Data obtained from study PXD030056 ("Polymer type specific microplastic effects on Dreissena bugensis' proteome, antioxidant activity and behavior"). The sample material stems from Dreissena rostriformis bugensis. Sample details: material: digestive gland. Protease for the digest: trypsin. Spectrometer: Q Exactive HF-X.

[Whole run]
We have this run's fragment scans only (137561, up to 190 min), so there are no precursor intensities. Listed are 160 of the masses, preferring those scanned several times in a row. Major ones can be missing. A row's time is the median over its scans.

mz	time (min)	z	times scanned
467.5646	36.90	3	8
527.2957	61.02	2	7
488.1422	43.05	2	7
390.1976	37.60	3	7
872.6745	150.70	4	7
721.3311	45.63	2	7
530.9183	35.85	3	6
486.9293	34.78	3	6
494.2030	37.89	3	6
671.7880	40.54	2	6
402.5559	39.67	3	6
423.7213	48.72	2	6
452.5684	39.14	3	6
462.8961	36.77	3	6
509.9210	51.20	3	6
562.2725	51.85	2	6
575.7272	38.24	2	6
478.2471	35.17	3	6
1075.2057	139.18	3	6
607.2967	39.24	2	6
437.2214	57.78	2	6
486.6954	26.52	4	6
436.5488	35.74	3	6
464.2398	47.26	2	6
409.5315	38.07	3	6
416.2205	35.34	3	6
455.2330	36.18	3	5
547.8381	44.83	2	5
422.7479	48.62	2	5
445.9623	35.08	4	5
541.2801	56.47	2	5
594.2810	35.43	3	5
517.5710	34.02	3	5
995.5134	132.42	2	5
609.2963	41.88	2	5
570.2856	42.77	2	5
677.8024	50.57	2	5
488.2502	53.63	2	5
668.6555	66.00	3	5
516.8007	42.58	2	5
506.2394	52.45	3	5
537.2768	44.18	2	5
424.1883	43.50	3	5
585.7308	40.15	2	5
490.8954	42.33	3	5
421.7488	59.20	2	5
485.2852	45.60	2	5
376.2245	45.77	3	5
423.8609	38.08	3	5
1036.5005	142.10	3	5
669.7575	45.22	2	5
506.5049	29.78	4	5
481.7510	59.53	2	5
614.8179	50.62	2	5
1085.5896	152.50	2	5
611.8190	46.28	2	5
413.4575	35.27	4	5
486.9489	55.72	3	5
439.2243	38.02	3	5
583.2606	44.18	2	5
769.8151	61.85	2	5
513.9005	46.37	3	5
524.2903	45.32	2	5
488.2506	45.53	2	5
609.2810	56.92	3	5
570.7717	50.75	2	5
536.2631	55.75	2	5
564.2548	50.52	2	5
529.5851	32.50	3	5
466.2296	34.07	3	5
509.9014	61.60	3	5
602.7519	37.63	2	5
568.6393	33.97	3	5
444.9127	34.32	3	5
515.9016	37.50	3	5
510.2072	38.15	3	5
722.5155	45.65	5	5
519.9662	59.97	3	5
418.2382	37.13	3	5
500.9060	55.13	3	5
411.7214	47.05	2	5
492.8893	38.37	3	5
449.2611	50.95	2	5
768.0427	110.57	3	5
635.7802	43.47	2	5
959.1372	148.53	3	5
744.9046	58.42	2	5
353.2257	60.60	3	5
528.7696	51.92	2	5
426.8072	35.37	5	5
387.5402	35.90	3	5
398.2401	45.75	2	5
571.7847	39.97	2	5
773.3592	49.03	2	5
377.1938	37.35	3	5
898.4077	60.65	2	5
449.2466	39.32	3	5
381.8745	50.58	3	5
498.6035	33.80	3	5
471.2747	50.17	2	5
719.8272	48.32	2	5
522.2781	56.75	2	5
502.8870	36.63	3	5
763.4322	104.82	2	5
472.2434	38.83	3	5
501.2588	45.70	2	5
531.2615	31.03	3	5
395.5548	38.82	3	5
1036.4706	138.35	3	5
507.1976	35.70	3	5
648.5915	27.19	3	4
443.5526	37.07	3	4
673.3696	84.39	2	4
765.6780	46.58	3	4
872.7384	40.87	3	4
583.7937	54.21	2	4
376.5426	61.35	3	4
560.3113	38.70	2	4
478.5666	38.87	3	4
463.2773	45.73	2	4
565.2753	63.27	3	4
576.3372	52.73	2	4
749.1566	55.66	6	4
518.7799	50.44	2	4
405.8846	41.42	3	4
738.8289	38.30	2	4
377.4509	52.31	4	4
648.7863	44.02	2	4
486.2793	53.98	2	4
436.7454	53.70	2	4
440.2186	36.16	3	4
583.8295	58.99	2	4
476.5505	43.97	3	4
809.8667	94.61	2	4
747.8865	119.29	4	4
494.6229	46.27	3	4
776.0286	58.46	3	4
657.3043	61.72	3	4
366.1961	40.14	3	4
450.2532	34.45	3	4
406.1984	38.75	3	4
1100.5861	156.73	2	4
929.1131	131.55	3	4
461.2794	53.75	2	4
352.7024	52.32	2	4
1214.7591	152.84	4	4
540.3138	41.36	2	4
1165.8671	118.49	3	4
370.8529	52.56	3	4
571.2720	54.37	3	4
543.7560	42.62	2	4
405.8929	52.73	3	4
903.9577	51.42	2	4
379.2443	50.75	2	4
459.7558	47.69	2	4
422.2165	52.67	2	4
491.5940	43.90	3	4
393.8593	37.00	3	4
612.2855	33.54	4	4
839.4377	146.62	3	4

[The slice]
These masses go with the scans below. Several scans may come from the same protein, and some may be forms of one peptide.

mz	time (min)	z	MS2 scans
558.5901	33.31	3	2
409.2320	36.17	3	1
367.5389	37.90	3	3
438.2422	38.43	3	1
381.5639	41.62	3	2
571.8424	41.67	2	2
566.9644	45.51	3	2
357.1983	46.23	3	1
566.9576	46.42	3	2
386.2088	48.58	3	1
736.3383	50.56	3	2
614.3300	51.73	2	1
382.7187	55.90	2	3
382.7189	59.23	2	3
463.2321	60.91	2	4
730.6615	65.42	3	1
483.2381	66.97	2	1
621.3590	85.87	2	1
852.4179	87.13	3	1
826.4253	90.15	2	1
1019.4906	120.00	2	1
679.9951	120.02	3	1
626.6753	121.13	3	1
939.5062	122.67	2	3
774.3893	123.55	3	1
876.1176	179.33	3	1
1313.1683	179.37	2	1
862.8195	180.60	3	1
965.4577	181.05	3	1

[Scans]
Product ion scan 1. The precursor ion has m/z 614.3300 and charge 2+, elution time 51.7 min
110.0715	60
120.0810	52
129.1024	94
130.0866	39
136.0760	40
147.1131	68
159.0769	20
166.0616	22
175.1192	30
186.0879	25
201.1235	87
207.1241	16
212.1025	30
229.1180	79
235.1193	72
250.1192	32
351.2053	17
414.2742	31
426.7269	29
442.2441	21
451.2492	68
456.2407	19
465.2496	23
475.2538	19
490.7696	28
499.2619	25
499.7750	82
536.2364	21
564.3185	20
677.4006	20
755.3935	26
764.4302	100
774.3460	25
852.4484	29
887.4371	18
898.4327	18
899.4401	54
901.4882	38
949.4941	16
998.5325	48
Candidate: ASAPHSIVNGFK (prob. 99%)
From: Large ribosomal subunit protein uL10 (DPMN_073037, A0A9D4HDA6, Dreissena polymorpha)
What each peak is:
  110.07 immonium H
  120.08 immonium F
  129.10 y1-H2O
  130.09 y1-NH3
  147.11 y1
  159.08 b2
  201.12 int(SI)
  207.12 int(PH-CO)
  212.10 b3-H2O
  235.12 int(PH)
  351.21 y3
  442.24 y8-H2O++
  451.25 y8++
  465.25 y4
  490.77 y9-H2O++
  499.78 y9++
  564.32 y5
  677.40 y6
  764.43 y7
  901.49 y8
  998.53 y9

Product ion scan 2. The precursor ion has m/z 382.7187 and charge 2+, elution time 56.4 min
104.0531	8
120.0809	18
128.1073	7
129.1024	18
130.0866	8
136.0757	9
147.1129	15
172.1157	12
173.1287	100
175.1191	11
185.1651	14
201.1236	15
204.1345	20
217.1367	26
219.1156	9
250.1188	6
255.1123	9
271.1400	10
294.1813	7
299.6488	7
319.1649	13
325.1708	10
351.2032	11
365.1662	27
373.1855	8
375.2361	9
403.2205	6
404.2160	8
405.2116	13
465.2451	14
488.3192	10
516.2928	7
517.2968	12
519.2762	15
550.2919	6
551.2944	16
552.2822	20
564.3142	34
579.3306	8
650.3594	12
Relative to scan 1, this peptide measures about 463.22 Da lighter. The peaks in common include that scan's y1, y3, y4 and y5.
Candidate: SIVNGFK (prob. 99%)
From: Large ribosomal subunit protein uL10 (DPMN_073037, A0A9D4HDA6, Dreissena polymorpha)
What each peak is:
  120.08 immonium F
  129.10 y1-H2O
  130.09 y1-NH3
  147.11 y1
  173.13 a2
  201.12 b2
  271.14 int(VNG)
  294.18 y2
  351.20 y3
  465.25 y4
  564.31 y5

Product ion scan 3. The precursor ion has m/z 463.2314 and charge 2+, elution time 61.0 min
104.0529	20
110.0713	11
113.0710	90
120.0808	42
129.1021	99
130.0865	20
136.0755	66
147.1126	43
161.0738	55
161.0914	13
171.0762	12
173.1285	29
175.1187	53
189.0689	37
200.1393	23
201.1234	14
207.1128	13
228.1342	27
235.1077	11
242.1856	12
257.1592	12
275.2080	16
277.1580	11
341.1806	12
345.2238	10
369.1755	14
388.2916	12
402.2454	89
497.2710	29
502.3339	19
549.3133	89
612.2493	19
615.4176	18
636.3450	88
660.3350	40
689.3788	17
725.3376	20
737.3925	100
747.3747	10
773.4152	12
Candidate: GMTSFGAVR (prob. 99%)
From: Uncharacterized protein (DPMN_074713, A0A9D4BLY7, Dreissena polymorpha)
What each peak is:
  104.05 immonium M
  120.08 immonium F
  161.07 a2
  175.12 y1
  189.07 b2
  207.11 int(SF-CO)
  228.13 int(GAV)
  235.11 int(SF)
  257.16 y2-NH3
  345.22 y3
  402.25 y4
  549.31 y5
  636.35 y6
  737.39 y7

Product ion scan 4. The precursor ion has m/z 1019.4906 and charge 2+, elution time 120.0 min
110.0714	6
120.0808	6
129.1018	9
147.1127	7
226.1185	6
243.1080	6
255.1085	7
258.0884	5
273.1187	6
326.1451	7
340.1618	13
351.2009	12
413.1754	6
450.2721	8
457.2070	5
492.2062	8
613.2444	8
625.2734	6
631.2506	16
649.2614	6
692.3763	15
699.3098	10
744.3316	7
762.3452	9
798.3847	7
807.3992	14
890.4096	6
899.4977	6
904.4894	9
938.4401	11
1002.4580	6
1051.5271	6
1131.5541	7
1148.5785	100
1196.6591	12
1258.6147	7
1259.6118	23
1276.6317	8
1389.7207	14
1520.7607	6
Candidate: AGGSASSMLQPLMDNQVGFK (prob. 99%)
From: Proteasome subunit beta (DPMN_080736, A0A9D3YVR2, Dreissena polymorpha)
What each peak is:
  120.08 immonium F
  129.10 y1-H2O
  147.11 y1
  226.12 int(QP)
  243.11 int(NQ)
  255.11 b4-H2O
  273.12 b4
  326.15 b5-H2O
  351.20 y3
  413.18 b6-H2O
  450.27 y4
  457.21 int(DNQV)
  631.25 b8-H2O
  649.26 b8
  692.38 y6
  699.31 int(PLMDNQ)
  744.33 b9-H2O
  762.35 b9
  807.40 y7
  890.41 b10
  938.44 y8
  1051.53 y9
  1131.55 y10-NH3
  1148.58 y10
  1258.61 y11-H2O
  1259.61 y11-NH3
  1276.63 y11
  1389.72 y12
  1520.76 y13

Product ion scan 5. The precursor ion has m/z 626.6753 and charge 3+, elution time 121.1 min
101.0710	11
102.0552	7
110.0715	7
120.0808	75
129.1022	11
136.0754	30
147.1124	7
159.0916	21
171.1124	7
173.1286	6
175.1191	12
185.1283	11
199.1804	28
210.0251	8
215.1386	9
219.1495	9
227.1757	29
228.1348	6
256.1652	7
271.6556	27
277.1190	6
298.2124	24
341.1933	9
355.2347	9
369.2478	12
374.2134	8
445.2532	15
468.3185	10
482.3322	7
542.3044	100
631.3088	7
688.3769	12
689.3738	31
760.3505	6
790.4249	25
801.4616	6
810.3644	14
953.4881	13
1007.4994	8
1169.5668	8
Candidate: LLAIAVQTDYTFPAAQR (prob. 99%)
From: Large ribosomal subunit protein uL10 (DPMN_073037, A0A9D4HDA6, Dreissena polymorpha)
What each peak is:
  101.07 immonium Q
  120.08 immonium F
  136.08 immonium Y
  171.11 int(AV)
  175.12 y1
  185.13 int(LA)
  199.18 a2
  227.18 b2
  228.13 int(VQ)
  256.17 int(AIA)
  271.66 y5++
  298.21 b3
  355.23 int(AIAV)
  369.25 int(LAIA)
  374.21 y3
  445.25 y4
  482.33 b5
  542.30 y5
  689.37 y6
  790.42 y7
  953.49 y8
  1169.57 y10

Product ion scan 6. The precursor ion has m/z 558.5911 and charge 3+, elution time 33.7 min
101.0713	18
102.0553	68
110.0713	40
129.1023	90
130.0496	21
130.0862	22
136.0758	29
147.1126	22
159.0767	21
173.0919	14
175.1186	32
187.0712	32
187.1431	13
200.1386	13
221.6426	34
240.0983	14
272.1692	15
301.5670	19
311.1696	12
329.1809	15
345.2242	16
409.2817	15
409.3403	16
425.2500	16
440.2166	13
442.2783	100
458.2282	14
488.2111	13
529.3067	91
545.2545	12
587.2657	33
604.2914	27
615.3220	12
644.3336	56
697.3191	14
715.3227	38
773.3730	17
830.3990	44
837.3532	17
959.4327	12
Candidate: KAEEEQEGEDSPGLR (prob. 99%)
From: Mcm6 C-terminal winged-helix domain-containing protein (DPMN_078435, A0A9D4BP62, Dreissena polymorpha)
What each peak is:
  101.07 immonium Q
  102.06 immonium E
  159.08 int(EG-CO)
  175.12 y1
  187.07 int(EG)
  200.14 b2
  221.64 y4++
  311.17 b3-H2O
  329.18 b3
  345.22 y3
  425.25 y4-NH3
  440.22 b4-H2O
  442.28 y4
  458.23 b4
  529.31 y5
  587.27 b5
  644.33 y6
  697.32 b6-H2O
  715.32 b6
  773.37 y7
  830.40 y8
  959.43 y9

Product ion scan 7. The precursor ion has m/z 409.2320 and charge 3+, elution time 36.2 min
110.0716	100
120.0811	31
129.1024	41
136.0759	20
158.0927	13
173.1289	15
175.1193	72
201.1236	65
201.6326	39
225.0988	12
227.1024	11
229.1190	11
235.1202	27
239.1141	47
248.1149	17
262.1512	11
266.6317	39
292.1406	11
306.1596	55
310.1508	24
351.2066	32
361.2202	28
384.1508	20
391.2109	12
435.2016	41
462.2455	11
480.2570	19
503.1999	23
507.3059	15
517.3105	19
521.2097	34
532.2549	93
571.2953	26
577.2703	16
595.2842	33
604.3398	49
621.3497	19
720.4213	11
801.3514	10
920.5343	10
Candidate: APHSIVNGFKR (prob. 99%)
From: Large ribosomal subunit protein uL10 (DPMN_073037, A0A9D4HDA6, Dreissena polymorpha)
What each peak is:
  110.07 immonium H
  120.08 immonium F
  158.09 y1-NH3
  175.12 y1
  306.16 b3
  462.25 b9++
  507.31 y4
  621.35 y5
  720.42 y6
  920.53 y8

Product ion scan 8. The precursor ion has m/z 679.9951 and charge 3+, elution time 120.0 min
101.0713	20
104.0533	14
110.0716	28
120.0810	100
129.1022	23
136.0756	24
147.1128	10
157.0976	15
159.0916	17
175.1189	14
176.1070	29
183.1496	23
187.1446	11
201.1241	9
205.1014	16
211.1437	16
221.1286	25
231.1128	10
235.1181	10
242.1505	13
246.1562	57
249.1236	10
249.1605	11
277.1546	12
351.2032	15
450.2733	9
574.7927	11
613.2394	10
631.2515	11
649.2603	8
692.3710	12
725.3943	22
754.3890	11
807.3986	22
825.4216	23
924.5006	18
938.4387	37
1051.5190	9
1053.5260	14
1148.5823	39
The same neutral mass as scan 4, at another charge and at about the same time. Shared peaks include that scan's y1, y3, y4, y6, y7, y8, y9 and y10.
Candidate: AGGSASSMLQPLMDNQVGFK (prob. 90%)
From: Proteasome subunit beta (DPMN_080736, A0A9D3YVR2, Dreissena polymorpha)
What each peak is:
  101.07 a2
  104.05 immonium M
  120.08 immonium F
  129.10 y1-H2O
  147.11 y1
  157.10 int(VG)
  176.11 y3++
  183.15 int(PL-CO)
  211.14 int(PL)
  242.15 int(LQ)
  277.15 y2-NH3
  351.20 y3
  450.27 y4
  574.79 y10++
  631.25 b8-H2O
  649.26 b8
  692.37 y6
  807.40 y7
  938.44 y8
  1051.52 y9
  1148.58 y10

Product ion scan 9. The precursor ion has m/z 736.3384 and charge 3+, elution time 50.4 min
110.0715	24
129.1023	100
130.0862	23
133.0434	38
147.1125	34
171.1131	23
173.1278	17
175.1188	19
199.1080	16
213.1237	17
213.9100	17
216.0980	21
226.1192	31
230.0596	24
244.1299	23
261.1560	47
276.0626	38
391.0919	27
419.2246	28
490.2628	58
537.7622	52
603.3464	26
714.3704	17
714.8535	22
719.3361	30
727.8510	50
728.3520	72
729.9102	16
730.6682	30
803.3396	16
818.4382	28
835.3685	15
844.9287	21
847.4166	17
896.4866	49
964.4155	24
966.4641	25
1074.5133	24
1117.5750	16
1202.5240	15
Candidate: C[Carbamidomethyl]DDQDDRGKGELSQIAGTNK (prob. 99%)
From: Uncharacterized protein (DPMN_074713, A0A9D4BLY7, Dreissena polymorpha)
What each peak is:
  129.10 y1-H2O
  130.09 y1-NH3
  133.04 a1
  147.11 y1
  216.10 int(SQ)
  244.13 y2-NH3
  261.16 y2
  276.06 b2
  391.09 b3
  419.22 y4
  490.26 y5
  603.35 y6
  714.37 y7-NH3
  729.91 y14++
  730.67 parent-NH3+++
  818.44 y8
  844.93 y16++
  966.46 y18++
  1117.58 y11

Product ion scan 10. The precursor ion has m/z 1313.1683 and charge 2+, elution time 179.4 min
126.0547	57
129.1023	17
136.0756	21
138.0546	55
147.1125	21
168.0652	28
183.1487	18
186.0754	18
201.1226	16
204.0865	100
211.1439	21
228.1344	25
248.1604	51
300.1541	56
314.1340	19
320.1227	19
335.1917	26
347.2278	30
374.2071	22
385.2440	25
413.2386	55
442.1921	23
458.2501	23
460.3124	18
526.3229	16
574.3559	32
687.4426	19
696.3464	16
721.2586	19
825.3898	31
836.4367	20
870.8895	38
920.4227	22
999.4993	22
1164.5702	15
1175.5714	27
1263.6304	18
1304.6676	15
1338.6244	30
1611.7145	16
Candidate: DGFISAAERDIYTGDEVVINIVTK (prob. 99%)
From: Proteasome subunit beta (DPMN_080736, A0A9D3YVR2, Dreissena polymorpha)
What each peak is:
  129.10 y1-H2O
  136.08 immonium Y
  147.11 y1
  248.16 y2
  320.12 b3
  347.23 y3
  460.31 y4
  574.36 y5
  687.44 y6
  870.89 b16++
  920.42 b17++
  1175.57 b11
  1304.67 parent-NH3++
  1338.62 b12
  1611.71 b15

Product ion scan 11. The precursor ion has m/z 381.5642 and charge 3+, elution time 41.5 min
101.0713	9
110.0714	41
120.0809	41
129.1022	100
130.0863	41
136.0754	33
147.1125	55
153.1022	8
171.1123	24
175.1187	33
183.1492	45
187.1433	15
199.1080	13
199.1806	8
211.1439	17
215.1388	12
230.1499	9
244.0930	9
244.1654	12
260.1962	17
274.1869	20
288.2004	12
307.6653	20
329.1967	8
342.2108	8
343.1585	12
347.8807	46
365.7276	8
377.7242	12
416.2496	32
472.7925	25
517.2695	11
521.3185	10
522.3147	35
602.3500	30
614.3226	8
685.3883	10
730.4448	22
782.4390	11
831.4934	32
Candidate: TPLTKDQVIK (prob. 99%)
From: Proteasome subunit beta (DPMN_080736, A0A9D3YVR2, Dreissena polymorpha)
What each peak is:
  101.07 immonium Q
  129.10 y1-H2O
  130.09 y1-NH3
  147.11 y1
  171.11 a2
  199.11 b2
  244.17 y4++
  260.20 y2
  343.16 int(DQV)
  347.88 y9+++
  365.73 y6++
  416.25 y7++
  472.79 y8++
  521.32 y9++
  602.35 y5
  730.44 y6
  831.49 y7

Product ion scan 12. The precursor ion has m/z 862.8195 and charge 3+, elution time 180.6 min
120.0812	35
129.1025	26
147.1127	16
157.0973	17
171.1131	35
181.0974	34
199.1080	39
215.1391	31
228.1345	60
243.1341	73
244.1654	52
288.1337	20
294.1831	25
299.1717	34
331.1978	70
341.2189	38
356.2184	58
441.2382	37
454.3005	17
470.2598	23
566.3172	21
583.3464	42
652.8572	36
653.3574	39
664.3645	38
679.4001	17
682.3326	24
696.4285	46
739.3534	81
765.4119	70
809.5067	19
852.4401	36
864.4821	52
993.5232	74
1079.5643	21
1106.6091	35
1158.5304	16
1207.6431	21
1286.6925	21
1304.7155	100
Candidate: IELINLLSQSGLPTIEVTSFVSPK via the M+1 peak (prob. 98%)
From: hydroxymethylglutaryl-CoA lyase (DPMN_072032, A0A9D3Z3R7, Dreissena polymorpha)
What each peak is:
  120.08 immonium F
  129.10 y1-H2O
  147.11 y1
  157.10 y3-H2O++
  171.11 int(GL)
  181.10 int(PT-H2O)
  199.11 int(PT)
  215.14 a2
  228.13 int(IN)
  243.13 b2
  244.17 y2
  331.20 y3
  341.22 int(LIN)
  356.22 b3
  454.30 int(LINL)
  470.26 int(ELIN)
  566.32 b5-NH3
  583.35 b5
  652.86 y12++
  653.36 y12++ iso1
  664.36 y6
  679.40 b6-NH3
  696.43 b6
  765.41 y7
  809.51 b7
  864.48 y8
  993.52 y9
  1106.61 y10
  1286.69 y12-H2O
  1304.72 y12

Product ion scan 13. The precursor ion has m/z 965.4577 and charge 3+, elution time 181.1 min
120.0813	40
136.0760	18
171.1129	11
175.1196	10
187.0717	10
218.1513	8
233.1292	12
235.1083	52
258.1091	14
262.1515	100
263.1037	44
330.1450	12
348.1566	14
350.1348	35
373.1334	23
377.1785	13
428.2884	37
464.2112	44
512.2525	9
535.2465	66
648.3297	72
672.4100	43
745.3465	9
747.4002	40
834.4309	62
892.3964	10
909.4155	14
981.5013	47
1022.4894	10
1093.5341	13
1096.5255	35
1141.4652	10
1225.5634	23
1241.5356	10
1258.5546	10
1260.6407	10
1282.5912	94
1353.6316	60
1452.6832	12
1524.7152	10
Candidate: DFSPYSFNGGSVLAVAGEDFSVIASDSR (prob. 99%)
From: Proteasome subunit beta (DPMN_080736, A0A9D3YVR2, Dreissena polymorpha)
What each peak is:
  120.08 immonium F
  136.08 immonium Y
  171.11 int(AV)
  175.12 y1
  187.07 int(GE)
  235.11 a2
  258.11 int(AGE)
  262.15 y2
  263.10 b2
  330.15 int(SPY-H2O)
  348.16 int(SPY)
  350.13 b3
  373.13 int(AGED)
  377.18 y3
  464.21 y4
  535.25 y5
  648.33 y6
  747.40 y7
  834.43 y8
  981.50 y9
  1096.53 y10
  1141.47 b11-H2O
  1225.56 y11
  1282.59 y12
  1353.63 y13
  1452.68 y14
  1524.72 b15-NH3

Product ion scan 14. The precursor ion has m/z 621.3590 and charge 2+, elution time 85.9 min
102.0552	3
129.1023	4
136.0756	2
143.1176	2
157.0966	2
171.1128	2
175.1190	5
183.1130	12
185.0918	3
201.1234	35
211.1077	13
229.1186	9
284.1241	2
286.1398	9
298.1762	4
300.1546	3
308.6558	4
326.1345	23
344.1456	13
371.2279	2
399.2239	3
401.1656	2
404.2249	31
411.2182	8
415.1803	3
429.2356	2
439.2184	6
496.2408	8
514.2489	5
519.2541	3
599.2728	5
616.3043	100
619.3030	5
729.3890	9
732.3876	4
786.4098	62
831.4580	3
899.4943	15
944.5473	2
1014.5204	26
Candidate: SPILVLGETGAGK (prob. 90%)
From: Dynamin N-terminal domain-containing protein (DPMN_040488, A0A9D4HV89, Dreissena polymorpha)
What each peak is:
  102.06 immonium E
  129.10 y1-H2O
  157.10 a2
  185.09 b2
  298.18 b3
  619.30 y7
  732.39 y8
  831.46 y9
  944.55 y10

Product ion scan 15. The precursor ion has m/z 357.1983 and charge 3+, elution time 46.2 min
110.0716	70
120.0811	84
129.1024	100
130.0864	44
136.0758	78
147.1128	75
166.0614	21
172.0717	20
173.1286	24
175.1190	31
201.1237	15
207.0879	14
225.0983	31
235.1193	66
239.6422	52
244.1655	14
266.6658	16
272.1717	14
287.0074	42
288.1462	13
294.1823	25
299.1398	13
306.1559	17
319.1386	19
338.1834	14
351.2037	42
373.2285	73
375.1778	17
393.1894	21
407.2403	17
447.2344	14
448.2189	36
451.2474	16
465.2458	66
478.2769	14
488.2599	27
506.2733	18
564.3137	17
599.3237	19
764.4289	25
Compared with scan 7, the neutral mass is about 156.10 Da lighter. Recurring here: that scan's b3. Shifted by that mass: scan 7's y4 to 351.20 (y3 here), y5 to 465.25 (y4 here), y6 to 564.31 (y5 here), y8 to 764.43 (y7 here).
Candidate: APHSIVNGFK (prob. 99%)
From: Large ribosomal subunit protein uL10 (DPMN_073037, A0A9D4HDA6, Dreissena polymorpha)
What each peak is:
  110.07 immonium H
  120.08 immonium F
  129.10 y1-H2O
  130.09 y1-NH3
  147.11 y1
  172.07 int(NG)
  173.13 int(SI-CO)
  201.12 int(SI)
  207.09 int(HS-H2O)
  225.10 int(HS)
  235.12 int(PH)
  288.15 b3-H2O
  294.18 y2
  306.16 b3
  319.14 int(NGF)
  338.18 int(HSI)
  351.20 y3
  375.18 b4-H2O
  393.19 b4
  447.23 y4-H2O
  448.22 y4-NH3
  451.25 y8++
  465.25 y4
  478.28 a5
  488.26 b5-H2O
  506.27 b5
  564.31 y5
  764.43 y7

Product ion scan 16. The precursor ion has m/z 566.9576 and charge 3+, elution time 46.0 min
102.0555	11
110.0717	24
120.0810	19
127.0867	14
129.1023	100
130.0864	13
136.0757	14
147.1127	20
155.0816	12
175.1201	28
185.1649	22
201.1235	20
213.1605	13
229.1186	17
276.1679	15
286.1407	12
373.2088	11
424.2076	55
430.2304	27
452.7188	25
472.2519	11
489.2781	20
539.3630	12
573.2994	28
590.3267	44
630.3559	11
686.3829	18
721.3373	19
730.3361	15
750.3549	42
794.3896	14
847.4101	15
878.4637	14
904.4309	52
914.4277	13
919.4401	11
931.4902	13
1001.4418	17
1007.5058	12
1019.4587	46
Candidate: DGLQNEKEVITTHSK (prob. 90%)
From: hydroxymethylglutaryl-CoA lyase (DPMN_072032, A0A9D3Z3R7, Dreissena polymorpha)
What each peak is:
  102.06 immonium E
  110.07 immonium H
  129.10 y1-H2O
  130.09 y1-NH3
  147.11 y1
  286.14 b3
  472.25 y4
  573.30 y5
  686.38 y6
  914.43 b8
Probable second peptide in the scan: LKEEGHETFTVGPEK, 3+, precursor 567.62. Ions: y3 373.21, y4 430.23, y8 878.46, y9 1007.51

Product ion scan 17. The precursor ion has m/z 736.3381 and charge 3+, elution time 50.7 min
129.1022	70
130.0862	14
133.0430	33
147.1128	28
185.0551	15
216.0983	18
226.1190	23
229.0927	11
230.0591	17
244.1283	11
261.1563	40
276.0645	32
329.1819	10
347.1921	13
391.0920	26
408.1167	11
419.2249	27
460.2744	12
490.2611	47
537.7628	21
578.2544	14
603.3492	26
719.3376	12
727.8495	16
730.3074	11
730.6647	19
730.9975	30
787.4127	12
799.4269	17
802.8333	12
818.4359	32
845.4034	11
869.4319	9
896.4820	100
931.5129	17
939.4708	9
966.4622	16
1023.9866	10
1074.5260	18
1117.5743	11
The same precursor as scan 9 and at about the same time. Recurring here: scan 9's b3, y1, y2, y4, y5, y6, y8 and y11.
Candidate: C[Carbamidomethyl]DDQDDRGKGELSQIAGTNK (prob. 99%)
From: Uncharacterized protein (DPMN_074713, A0A9D4BLY7, Dreissena polymorpha)
What each peak is:
  129.10 y1-H2O
  130.09 y1-NH3
  133.04 a1
  147.11 y1
  216.10 int(SQ)
  244.13 y2-NH3
  261.16 y2
  276.06 b2
  329.18 int(LSQ)
  391.09 b3
  419.22 y4
  490.26 y5
  603.35 y6
  730.66 parent-NH3+++
  731.00 parent-NH3+++ iso1
  787.41 y15++
  802.83 b14++
  818.44 y8
  931.51 y9
  1023.99 y19++
  1117.57 y11

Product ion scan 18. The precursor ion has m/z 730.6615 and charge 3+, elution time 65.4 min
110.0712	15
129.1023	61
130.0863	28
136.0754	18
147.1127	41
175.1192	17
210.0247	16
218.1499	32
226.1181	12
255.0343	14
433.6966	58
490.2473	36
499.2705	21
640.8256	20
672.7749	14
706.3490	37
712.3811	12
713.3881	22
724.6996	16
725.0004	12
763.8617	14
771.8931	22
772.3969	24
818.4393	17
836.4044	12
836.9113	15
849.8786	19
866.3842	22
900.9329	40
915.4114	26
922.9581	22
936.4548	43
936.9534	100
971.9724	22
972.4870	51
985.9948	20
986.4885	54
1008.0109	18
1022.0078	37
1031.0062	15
Candidate: C[Pyro-carbamidomethyl]DDQDDRGKGELSQIAGTNK (prob. 20%); or TEEEFDM[Oxidation]KPISNDFDEVK via the M+1 peak (prob. 10%); or none of these (prob. 70%)
More than one peptide fits the precursor and some of the fragments.
From: Uncharacterized protein (DPMN_074713, A0A9D4BLY7, Dreissena polymorpha), if the peptide is right
What each peak is for the leading candidate:
  129.10 y1-H2O
  130.09 y1-NH3
  147.11 y1
  713.39 y7-H2O
  725.00 parent-NH3+++
  818.44 y8
  836.40 y16-NH3++
  836.91 y16-NH3++ iso1

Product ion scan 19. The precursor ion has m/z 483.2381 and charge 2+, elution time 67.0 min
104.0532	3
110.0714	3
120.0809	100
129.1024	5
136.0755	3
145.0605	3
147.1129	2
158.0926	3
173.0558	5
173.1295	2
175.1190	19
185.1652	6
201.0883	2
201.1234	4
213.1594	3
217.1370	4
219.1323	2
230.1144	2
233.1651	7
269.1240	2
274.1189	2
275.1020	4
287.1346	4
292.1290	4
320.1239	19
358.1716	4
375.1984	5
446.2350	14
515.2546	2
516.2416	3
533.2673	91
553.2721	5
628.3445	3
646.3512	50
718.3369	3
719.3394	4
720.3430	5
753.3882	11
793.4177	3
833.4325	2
Candidate: DGFISAAER (prob. 99%)
From: Proteasome subunit beta (DPMN_080736, A0A9D3YVR2, Dreissena polymorpha)
What each peak is:
  120.08 immonium F
  145.06 a2
  158.09 y1-NH3
  173.06 b2
  173.13 int(IS-CO)
  175.12 y1
  201.09 int(AE)
  201.12 int(IS)
  230.11 int(SAA)
  287.13 y2-NH3
  292.13 a3
  320.12 b3
  358.17 y3-NH3
  375.20 y3
  446.24 y4
  515.25 y5-H2O
  516.24 y5-NH3
  533.27 y5
  628.34 y6-H2O
  646.35 y6
  793.42 y7

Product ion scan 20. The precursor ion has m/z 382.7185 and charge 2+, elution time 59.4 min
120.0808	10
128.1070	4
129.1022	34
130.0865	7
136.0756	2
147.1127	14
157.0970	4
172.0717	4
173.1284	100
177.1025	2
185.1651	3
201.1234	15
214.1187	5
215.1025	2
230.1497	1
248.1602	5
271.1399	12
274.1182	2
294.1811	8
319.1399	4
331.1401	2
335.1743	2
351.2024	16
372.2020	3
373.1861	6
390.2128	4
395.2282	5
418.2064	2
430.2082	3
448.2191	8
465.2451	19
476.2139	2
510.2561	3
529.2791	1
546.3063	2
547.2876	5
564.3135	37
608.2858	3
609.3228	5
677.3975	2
Same precursor as scan 2, but 3 min later. Recurring here: scan 2's b2, y1, y2, y3, y4 and y5.
Candidate: SIVNGFK (prob. 99%)
From: Large ribosomal subunit protein uL10 (DPMN_073037, A0A9D4HDA6, Dreissena polymorpha)
What each peak is:
  120.08 immonium F
  129.10 y1-H2O
  130.09 y1-NH3
  147.11 y1
  172.07 int(NG)
  173.13 a2
  201.12 b2
  214.12 int(VN)
  271.14 int(VNG)
  294.18 y2
  319.14 int(NGF)
  351.20 y3
  418.21 int(VNGF)
  448.22 y4-NH3
  465.25 y4
  547.29 y5-NH3
  564.31 y5
  677.40 y6

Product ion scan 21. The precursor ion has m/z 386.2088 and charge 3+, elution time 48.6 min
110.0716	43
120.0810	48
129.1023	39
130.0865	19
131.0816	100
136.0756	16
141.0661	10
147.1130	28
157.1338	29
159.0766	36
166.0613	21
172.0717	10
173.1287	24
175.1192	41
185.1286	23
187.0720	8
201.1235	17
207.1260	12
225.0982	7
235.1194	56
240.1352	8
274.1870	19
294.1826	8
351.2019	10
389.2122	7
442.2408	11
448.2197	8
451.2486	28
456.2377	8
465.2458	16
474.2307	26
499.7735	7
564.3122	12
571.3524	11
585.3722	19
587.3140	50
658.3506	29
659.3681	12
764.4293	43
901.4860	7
Relative to scan 1, the neutral mass is about 71.04 Da lighter. Recurring here: that scan's y1, y3, y4, y5, y7, y8, y8++ and y9++.
Candidate: SAPHSIVNGFK (prob. 99%)
From: Large ribosomal subunit protein uL10 (DPMN_073037, A0A9D4HDA6, Dreissena polymorpha)
What each peak is:
  110.07 immonium H
  120.08 immonium F
  129.10 y1-H2O
  130.09 y1-NH3
  131.08 a2
  141.07 b2-H2O
  147.11 y1
  159.08 b2
  172.07 int(NG)
  173.13 int(SI-CO)
  201.12 int(SI)
  207.13 int(PH-CO)
  225.10 int(HS)
  235.12 int(PH)
  294.18 y2
  351.20 y3
  442.24 y8-H2O++
  448.22 y4-NH3
  451.25 y8++
  465.25 y4
  499.77 y9++
  564.31 y5
  764.43 y7
  901.49 y8

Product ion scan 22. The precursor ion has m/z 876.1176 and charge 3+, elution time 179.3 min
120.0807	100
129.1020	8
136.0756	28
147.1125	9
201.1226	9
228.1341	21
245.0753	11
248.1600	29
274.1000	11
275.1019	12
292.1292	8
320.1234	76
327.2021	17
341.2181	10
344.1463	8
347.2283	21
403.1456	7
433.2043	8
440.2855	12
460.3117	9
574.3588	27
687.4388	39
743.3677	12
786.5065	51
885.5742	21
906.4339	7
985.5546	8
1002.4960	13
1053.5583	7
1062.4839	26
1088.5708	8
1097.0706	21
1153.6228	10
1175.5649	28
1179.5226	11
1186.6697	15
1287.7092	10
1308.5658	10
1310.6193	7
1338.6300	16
Candidate: DGFISAAERDIYTGDEVVINIVTK via the M+1 peak (prob. 99%)
From: Proteasome subunit beta (DPMN_080736, A0A9D3YVR2, Dreissena polymorpha)
What each peak is:
  120.08 immonium F
  129.10 y1-H2O
  136.08 immonium Y
  147.11 y1
  201.12 int(IS)
  228.13 int(IN)
  245.08 int(DE)
  248.16 y2
  292.13 a3
  320.12 b3
  327.20 int(VIN)
  341.22 int(INI)
  344.15 int(DEV)
  347.23 y3
  403.15 int(TGDE)
  433.20 b4
  440.29 int(VINI)
  460.31 y4
  574.36 y5
  687.44 y6
  786.51 y7
  885.57 y8
  1053.56 y19++
  1062.48 b10
  1097.07 y20++
  1153.62 y21++
  1175.56 b11
  1186.67 y11
  1287.71 y12
  1338.63 b12

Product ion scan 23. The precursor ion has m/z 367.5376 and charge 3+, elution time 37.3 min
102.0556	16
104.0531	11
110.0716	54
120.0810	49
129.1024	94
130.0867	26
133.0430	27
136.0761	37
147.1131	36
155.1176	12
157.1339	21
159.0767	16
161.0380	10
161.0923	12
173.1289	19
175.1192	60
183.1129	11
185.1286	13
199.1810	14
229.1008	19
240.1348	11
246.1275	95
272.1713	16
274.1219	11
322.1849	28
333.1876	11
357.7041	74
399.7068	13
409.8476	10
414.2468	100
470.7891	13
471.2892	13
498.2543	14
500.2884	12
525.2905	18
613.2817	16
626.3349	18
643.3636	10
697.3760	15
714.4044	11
Candidate: C[Carbamidomethyl]LIATGGRPR (prob. 99%)
From: FAD/NAD(P)-binding domain-containing protein (DPMN_108147, A0A9D4K8C9, Dreissena polymorpha)
What each peak is:
  133.04 a1
  157.13 int(IA-CO)
  159.08 int(TG)
  175.12 y1
  185.13 int(IA)
  246.13 a2
  272.17 y2
  274.12 b2
  322.18 y6++
  357.70 y7++
  414.25 y8++
  470.79 y9++
  471.29 y9++ iso1
  525.29 y5-NH3
  626.33 y6-NH3
  643.36 y6
  697.38 y7-NH3
  714.40 y7

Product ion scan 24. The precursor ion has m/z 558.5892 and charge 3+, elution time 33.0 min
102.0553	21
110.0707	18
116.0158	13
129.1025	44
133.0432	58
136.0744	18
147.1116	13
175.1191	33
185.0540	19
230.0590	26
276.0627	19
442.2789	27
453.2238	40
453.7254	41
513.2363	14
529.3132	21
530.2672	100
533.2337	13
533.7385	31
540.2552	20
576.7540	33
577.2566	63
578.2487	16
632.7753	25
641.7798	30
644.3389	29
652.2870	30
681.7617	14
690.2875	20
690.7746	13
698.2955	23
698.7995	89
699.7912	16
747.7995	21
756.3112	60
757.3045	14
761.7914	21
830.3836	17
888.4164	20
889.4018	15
Same precursor as scan 6. Recurring here: scan 6's y1, y4, y5 and y6.
Candidate: KAEEEQEGEDSPGLR (prob. 90%)
From: Mcm6 C-terminal winged-helix domain-containing protein (DPMN_078435, A0A9D4BP62, Dreissena polymorpha)
What each peak is:
  102.06 immonium E
  175.12 y1
  442.28 y4
  529.31 y5
  644.34 y6
  698.30 b6-NH3

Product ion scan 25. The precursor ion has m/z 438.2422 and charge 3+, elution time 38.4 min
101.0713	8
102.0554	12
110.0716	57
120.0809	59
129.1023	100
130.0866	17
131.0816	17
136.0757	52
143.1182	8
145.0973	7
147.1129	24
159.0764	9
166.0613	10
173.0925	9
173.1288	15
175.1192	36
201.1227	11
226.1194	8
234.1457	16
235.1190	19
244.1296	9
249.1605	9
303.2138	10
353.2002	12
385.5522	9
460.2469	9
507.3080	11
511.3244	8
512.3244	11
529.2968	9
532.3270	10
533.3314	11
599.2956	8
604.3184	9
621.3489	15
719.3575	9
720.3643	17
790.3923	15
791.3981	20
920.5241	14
Compared with scan 7, the neutral mass is about 87.03 Da heavier. Shared peaks include scan 7's y1, y4, y5 and y8.
Candidate: SAPHSIVNGFKR (prob. 99%)
From: Large ribosomal subunit protein uL10 (DPMN_073037, A0A9D4HDA6, Dreissena polymorpha)
What each peak is:
  110.07 immonium H
  120.08 immonium F
  131.08 a2
  159.08 b2
  175.12 y1
  303.21 y2
  353.20 y9+++
  385.55 y10+++
  507.31 y4
  529.30 y9++
  604.32 y5-NH3
  621.35 y5
  920.52 y8

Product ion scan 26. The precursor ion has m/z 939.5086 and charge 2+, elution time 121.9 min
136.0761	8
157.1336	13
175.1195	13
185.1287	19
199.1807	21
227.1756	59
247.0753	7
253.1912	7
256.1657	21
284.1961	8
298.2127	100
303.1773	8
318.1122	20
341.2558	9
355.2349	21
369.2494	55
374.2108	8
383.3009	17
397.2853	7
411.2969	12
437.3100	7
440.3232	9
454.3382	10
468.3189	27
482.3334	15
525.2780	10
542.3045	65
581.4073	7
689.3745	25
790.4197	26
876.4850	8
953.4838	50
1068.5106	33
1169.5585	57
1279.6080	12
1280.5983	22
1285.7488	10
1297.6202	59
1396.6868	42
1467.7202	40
The same neutral mass as scan 5, in a different charge state. The peaks in common include that scan's b5, y1, y3, y5, y6, y7, y8 and y10.
Candidate: LLAIAVQTDYTFPAAQR (prob. 99%)
From: Large ribosomal subunit protein uL10 (DPMN_073037, A0A9D4HDA6, Dreissena polymorpha)
What each peak is:
  136.08 immonium Y
  157.13 int(LA-CO)
  175.12 y1
  185.13 int(LA)
  199.18 a2
  227.18 b2
  256.17 int(AIA)
  284.20 int(IAV)
  298.21 b3
  303.18 y2
  355.23 int(AIAV)
  369.25 int(LAIA)
  374.21 y3
  383.30 a4
  411.30 b4
  454.34 a5
  482.33 b5
  525.28 y5-NH3
  542.30 y5
  581.41 b6
  689.37 y6
  790.42 y7
  953.48 y8
  1068.51 y9
  1169.56 y10
  1279.61 y11-H2O
  1280.60 y11-NH3
  1297.62 y11
  1396.69 y12
  1467.72 y13

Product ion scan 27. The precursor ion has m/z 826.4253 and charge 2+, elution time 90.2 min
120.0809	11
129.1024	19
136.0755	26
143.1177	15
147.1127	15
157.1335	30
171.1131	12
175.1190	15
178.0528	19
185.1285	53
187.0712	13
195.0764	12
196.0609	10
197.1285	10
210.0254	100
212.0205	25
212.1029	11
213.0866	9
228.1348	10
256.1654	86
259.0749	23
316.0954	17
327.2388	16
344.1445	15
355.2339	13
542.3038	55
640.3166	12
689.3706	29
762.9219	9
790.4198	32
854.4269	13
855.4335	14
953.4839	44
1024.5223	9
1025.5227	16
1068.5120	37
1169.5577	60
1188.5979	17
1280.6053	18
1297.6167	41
Relative to scan 26, the neutral mass is about 226.17 Da lighter. Recurring here: that scan's y1, y5, y6, y7, y8, y9, y10 and y11. Shifted by that mass: scan 26's b4 to 185.13 (b2 here), b5 to 256.17 (b3 here), b6 to 355.23 (b4 here).
Candidate: AIAVQTDYTFPAAQR (prob. 99%)
From: Large ribosomal subunit protein uL10 (DPMN_073037, A0A9D4HDA6, Dreissena polymorpha)
What each peak is:
  120.08 immonium F
  136.08 immonium Y
  143.12 int(AV-CO)
  157.13 a2
  171.11 int(AV)
  175.12 y1
  185.13 b2
  228.13 int(VQ)
  256.17 b3
  327.24 a4
  355.23 b4
  542.30 y5
  689.37 y6
  790.42 y7
  953.48 y8
  1068.51 y9
  1169.56 y10
  1297.62 y11

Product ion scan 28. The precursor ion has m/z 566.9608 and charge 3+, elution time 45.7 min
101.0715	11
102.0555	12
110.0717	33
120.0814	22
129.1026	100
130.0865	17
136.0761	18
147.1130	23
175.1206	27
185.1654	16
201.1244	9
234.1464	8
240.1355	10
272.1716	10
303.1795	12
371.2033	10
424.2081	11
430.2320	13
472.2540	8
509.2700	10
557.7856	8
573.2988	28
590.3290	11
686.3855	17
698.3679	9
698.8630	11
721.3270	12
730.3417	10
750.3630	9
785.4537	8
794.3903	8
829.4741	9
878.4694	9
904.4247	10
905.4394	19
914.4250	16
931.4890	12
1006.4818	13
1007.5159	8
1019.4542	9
Same precursor as scan 16 and at about the same time. The peaks in common include that scan's b8, y1, y4, y5 and y6.
Candidate: DGLQNEKEVITTHSK (prob. 99%)
From: hydroxymethylglutaryl-CoA lyase (DPMN_072032, A0A9D3Z3R7, Dreissena polymorpha)
What each peak is:
  101.07 immonium Q
  102.06 immonium E
  110.07 immonium H
  129.10 y1-H2O
  130.09 y1-NH3
  147.11 y1
  234.15 y2
  371.20 y3
  472.25 y4
  573.30 y5
  686.39 y6
  698.37 y12-H2O++
  698.86 y12-NH3++
  785.45 y7
  914.43 b8

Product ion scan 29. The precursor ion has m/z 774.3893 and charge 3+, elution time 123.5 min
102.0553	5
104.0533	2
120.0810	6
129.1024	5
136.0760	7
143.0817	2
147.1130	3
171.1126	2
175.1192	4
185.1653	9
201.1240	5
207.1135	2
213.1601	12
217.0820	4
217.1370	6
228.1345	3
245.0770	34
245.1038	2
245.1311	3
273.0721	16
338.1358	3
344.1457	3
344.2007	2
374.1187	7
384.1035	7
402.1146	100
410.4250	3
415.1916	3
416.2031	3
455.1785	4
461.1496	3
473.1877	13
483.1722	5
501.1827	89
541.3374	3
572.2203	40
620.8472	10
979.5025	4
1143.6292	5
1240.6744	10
Candidate: VLMISEEDYPPYWRPPLSK via the M+1 peak (prob. 85%); or none of these (prob. 15%)
From: FAD/NAD(P)-binding domain-containing protein (DPMN_108147, A0A9D4K8C9, Dreissena polymorpha)
What each peak is:
  102.06 immonium E
  104.05 immonium M
  129.10 y1-H2O
  136.08 immonium Y
  147.11 y1
  185.17 a2
  213.16 b2
  344.20 b3
  541.34 y5
  620.85 y10++
  1143.63 y9
  1240.67 y10

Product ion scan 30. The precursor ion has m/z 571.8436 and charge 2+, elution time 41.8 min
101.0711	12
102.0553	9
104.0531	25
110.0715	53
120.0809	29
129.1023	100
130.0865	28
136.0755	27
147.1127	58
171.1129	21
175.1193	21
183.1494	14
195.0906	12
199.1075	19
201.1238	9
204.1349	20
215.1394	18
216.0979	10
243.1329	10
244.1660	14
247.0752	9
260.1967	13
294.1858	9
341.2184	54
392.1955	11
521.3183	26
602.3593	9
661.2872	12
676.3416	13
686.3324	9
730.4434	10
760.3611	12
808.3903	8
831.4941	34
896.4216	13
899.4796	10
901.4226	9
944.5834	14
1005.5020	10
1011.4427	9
Same neutral mass as scan 11, at another charge and at about the same time. Recurring here: that scan's b2, y1, y2, y6, y7 and y9++.
Candidate: TPLTKDQVIK (prob. 99%)
From: Proteasome subunit beta (DPMN_080736, A0A9D3YVR2, Dreissena polymorpha)
What each peak is:
  101.07 immonium Q
  129.10 y1-H2O
  130.09 y1-NH3
  147.11 y1
  171.11 a2
  199.11 b2
  260.20 y2
  341.22 int(QVI)
  521.32 y9++
  730.44 y6
  831.49 y7
  944.58 y8

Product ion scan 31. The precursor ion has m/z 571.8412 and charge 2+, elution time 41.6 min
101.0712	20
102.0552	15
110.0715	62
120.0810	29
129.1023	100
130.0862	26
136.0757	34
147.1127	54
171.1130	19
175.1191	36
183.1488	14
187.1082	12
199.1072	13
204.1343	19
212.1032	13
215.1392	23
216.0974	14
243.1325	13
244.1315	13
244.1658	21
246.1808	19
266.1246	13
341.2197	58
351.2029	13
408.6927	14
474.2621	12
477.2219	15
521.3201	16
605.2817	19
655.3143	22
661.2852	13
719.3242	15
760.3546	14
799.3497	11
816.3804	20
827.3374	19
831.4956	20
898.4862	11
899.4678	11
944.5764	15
The same neutral mass as scan 11, at another charge and at about the same time. Recurring here: that scan's b2, y1, y7 and y9++.
Candidate: TPLTKDQVIK (prob. 90%)
From: Proteasome subunit beta (DPMN_080736, A0A9D3YVR2, Dreissena polymorpha)
What each peak is:
  101.07 immonium Q
  129.10 y1-H2O
  130.09 y1-NH3
  147.11 y1
  171.11 a2
  199.11 b2
  521.32 y9++
  831.50 y7
  944.58 y8

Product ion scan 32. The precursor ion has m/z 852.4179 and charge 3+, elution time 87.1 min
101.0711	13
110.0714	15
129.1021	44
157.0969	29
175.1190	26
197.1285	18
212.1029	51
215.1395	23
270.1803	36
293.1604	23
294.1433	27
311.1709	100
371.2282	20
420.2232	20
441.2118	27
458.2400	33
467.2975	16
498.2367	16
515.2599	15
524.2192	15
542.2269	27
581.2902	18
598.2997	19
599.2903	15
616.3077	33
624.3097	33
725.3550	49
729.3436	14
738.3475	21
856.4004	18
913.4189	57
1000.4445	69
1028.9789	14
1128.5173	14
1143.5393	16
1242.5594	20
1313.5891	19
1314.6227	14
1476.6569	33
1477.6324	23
Candidate: GVLTQASATHIYANQSGMTGFGSTR (prob. 99%)
From: Uncharacterized protein (DPMN_074713, A0A9D4BLY7, Dreissena polymorpha)
What each peak is:
  101.07 immonium Q
  110.07 immonium H
  129.10 a2
  157.10 b2
  175.12 y1
  197.13 int(LT-H2O)
  215.14 int(LT)
  270.18 b3
  371.23 b4
  420.22 y4
  515.26 int(THIY)
  624.31 y6
  725.36 y7
  856.40 y8
  913.42 y9
  1000.44 y10
  1028.98 y20++
  1128.52 y11
  1143.54 y22++
  1242.56 y12
  1313.59 y13
  1476.66 y14

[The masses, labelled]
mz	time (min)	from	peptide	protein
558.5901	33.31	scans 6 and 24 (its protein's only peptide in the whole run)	KAEEEQEGEDSPGLR	Mcm6 C-terminal winged-helix domain-containing protein (A0A9D4BP62) (rests on one peptide)
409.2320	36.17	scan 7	APHSIVNGFKR	Large ribosomal subunit protein uL10 (A0A9D4HDA6)
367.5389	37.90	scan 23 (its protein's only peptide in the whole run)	C[Carbamidomethyl]LIATGGRPR	FAD/NAD(P)-binding domain-containing protein (A0A9D4K8C9) (rests on one peptide)
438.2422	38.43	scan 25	SAPHSIVNGFKR	Large ribosomal subunit protein uL10 (A0A9D4HDA6)
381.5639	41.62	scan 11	TPLTKDQVIK	Proteasome subunit beta (A0A9D3YVR2)
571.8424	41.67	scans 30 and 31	TPLTKDQVIK	Proteasome subunit beta (A0A9D3YVR2)
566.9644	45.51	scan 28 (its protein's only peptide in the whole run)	DGLQNEKEVITTHSK	hydroxymethylglutaryl-CoA lyase (A0A9D3Z3R7) (rests on one peptide)
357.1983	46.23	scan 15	APHSIVNGFK	Large ribosomal subunit protein uL10 (A0A9D4HDA6)
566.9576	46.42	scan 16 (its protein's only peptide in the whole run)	DGLQNEKEVITTHSK	hydroxymethylglutaryl-CoA lyase (A0A9D3Z3R7) (rests on one peptide)
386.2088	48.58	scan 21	SAPHSIVNGFK	Large ribosomal subunit protein uL10 (A0A9D4HDA6)
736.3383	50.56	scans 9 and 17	C[Carbamidomethyl]DDQDDRGKGELSQIAGTNK	Uncharacterized protein (A0A9D4BLY7)
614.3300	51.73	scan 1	ASAPHSIVNGFK	Large ribosomal subunit protein uL10 (A0A9D4HDA6)
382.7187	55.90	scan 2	SIVNGFK	Large ribosomal subunit protein uL10 (A0A9D4HDA6)
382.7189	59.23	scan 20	SIVNGFK	Large ribosomal subunit protein uL10 (A0A9D4HDA6)
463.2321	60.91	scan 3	GMTSFGAVR	Uncharacterized protein (A0A9D4BLY7)
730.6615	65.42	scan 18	C[Pyro-carbamidomethyl]DDQDDRGKGELSQIAGTNK (only a guess)	Uncharacterized protein (A0A9D4BLY7), if the peptide is right
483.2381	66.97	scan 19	DGFISAAER	Proteasome subunit beta (A0A9D3YVR2)
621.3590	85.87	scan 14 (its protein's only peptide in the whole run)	SPILVLGETGAGK	Dynamin N-terminal domain-containing protein (A0A9D4HV89) (rests on one peptide)
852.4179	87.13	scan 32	GVLTQASATHIYANQSGMTGFGSTR	Uncharacterized protein (A0A9D4BLY7)
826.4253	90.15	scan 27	AIAVQTDYTFPAAQR	Large ribosomal subunit protein uL10 (A0A9D4HDA6)
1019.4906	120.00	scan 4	AGGSASSMLQPLMDNQVGFK	Proteasome subunit beta (A0A9D3YVR2)
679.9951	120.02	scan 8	AGGSASSMLQPLMDNQVGFK	Proteasome subunit beta (A0A9D3YVR2)
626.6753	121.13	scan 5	LLAIAVQTDYTFPAAQR	Large ribosomal subunit protein uL10 (A0A9D4HDA6)
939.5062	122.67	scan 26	LLAIAVQTDYTFPAAQR	Large ribosomal subunit protein uL10 (A0A9D4HDA6)
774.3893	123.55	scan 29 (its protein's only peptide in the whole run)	VLMISEEDYPPYWRPPLSK via the M+1 peak	FAD/NAD(P)-binding domain-containing protein (A0A9D4K8C9) (rests on one peptide)
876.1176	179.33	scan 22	DGFISAAERDIYTGDEVVINIVTK via the M+1 peak	Proteasome subunit beta (A0A9D3YVR2)
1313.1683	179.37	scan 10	DGFISAAERDIYTGDEVVINIVTK	Proteasome subunit beta (A0A9D3YVR2)
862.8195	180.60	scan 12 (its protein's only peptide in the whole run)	IELINLLSQSGLPTIEVTSFVSPK via the M+1 peak	hydroxymethylglutaryl-CoA lyase (A0A9D3Z3R7) (rests on one peptide)
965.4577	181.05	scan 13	DFSPYSFNGGSVLAVAGEDFSVIASDSR	Proteasome subunit beta (A0A9D3YVR2)

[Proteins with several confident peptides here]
- Scans 1, 2, 5, 7, 15, 20, 21, 25, 26 and 27: 8 peptides of Large ribosomal subunit protein uL10 (DPMN_073037, A0A9D4HDA6, Dreissena polymorpha). These scans cover residues 148-177 of its 183 residues.
- Scans 3, 9, 17 and 32: 3 peptides of Uncharacterized protein (DPMN_074713, A0A9D4BLY7, Dreissena polymorpha). These scans cover residues 29-37, 93-117 and 124-143 of its 315 residues. Scan 18 may belong here too.
- Scans 4, 8, 10, 11, 13, 19, 22, 30 and 31: 5 peptides of Proteasome subunit beta (DPMN_080736, A0A9D3YVR2, Dreissena polymorpha). These scans cover residues 21-48, 157-176, 184-193 and 197-220 of its 233 residues.
- Scans 12, 16 and 28: 2 peptides of hydroxymethylglutaryl-CoA lyase (DPMN_072032, A0A9D3Z3R7, Dreissena polymorpha). These scans cover residues 50-88 of its 334 residues.
- Scans 23 and 29: 2 peptides of FAD/NAD(P)-binding domain-containing protein (DPMN_108147, A0A9D4K8C9, Dreissena polymorpha). These scans cover residues 232-250 and 328-337 of its 436 residues.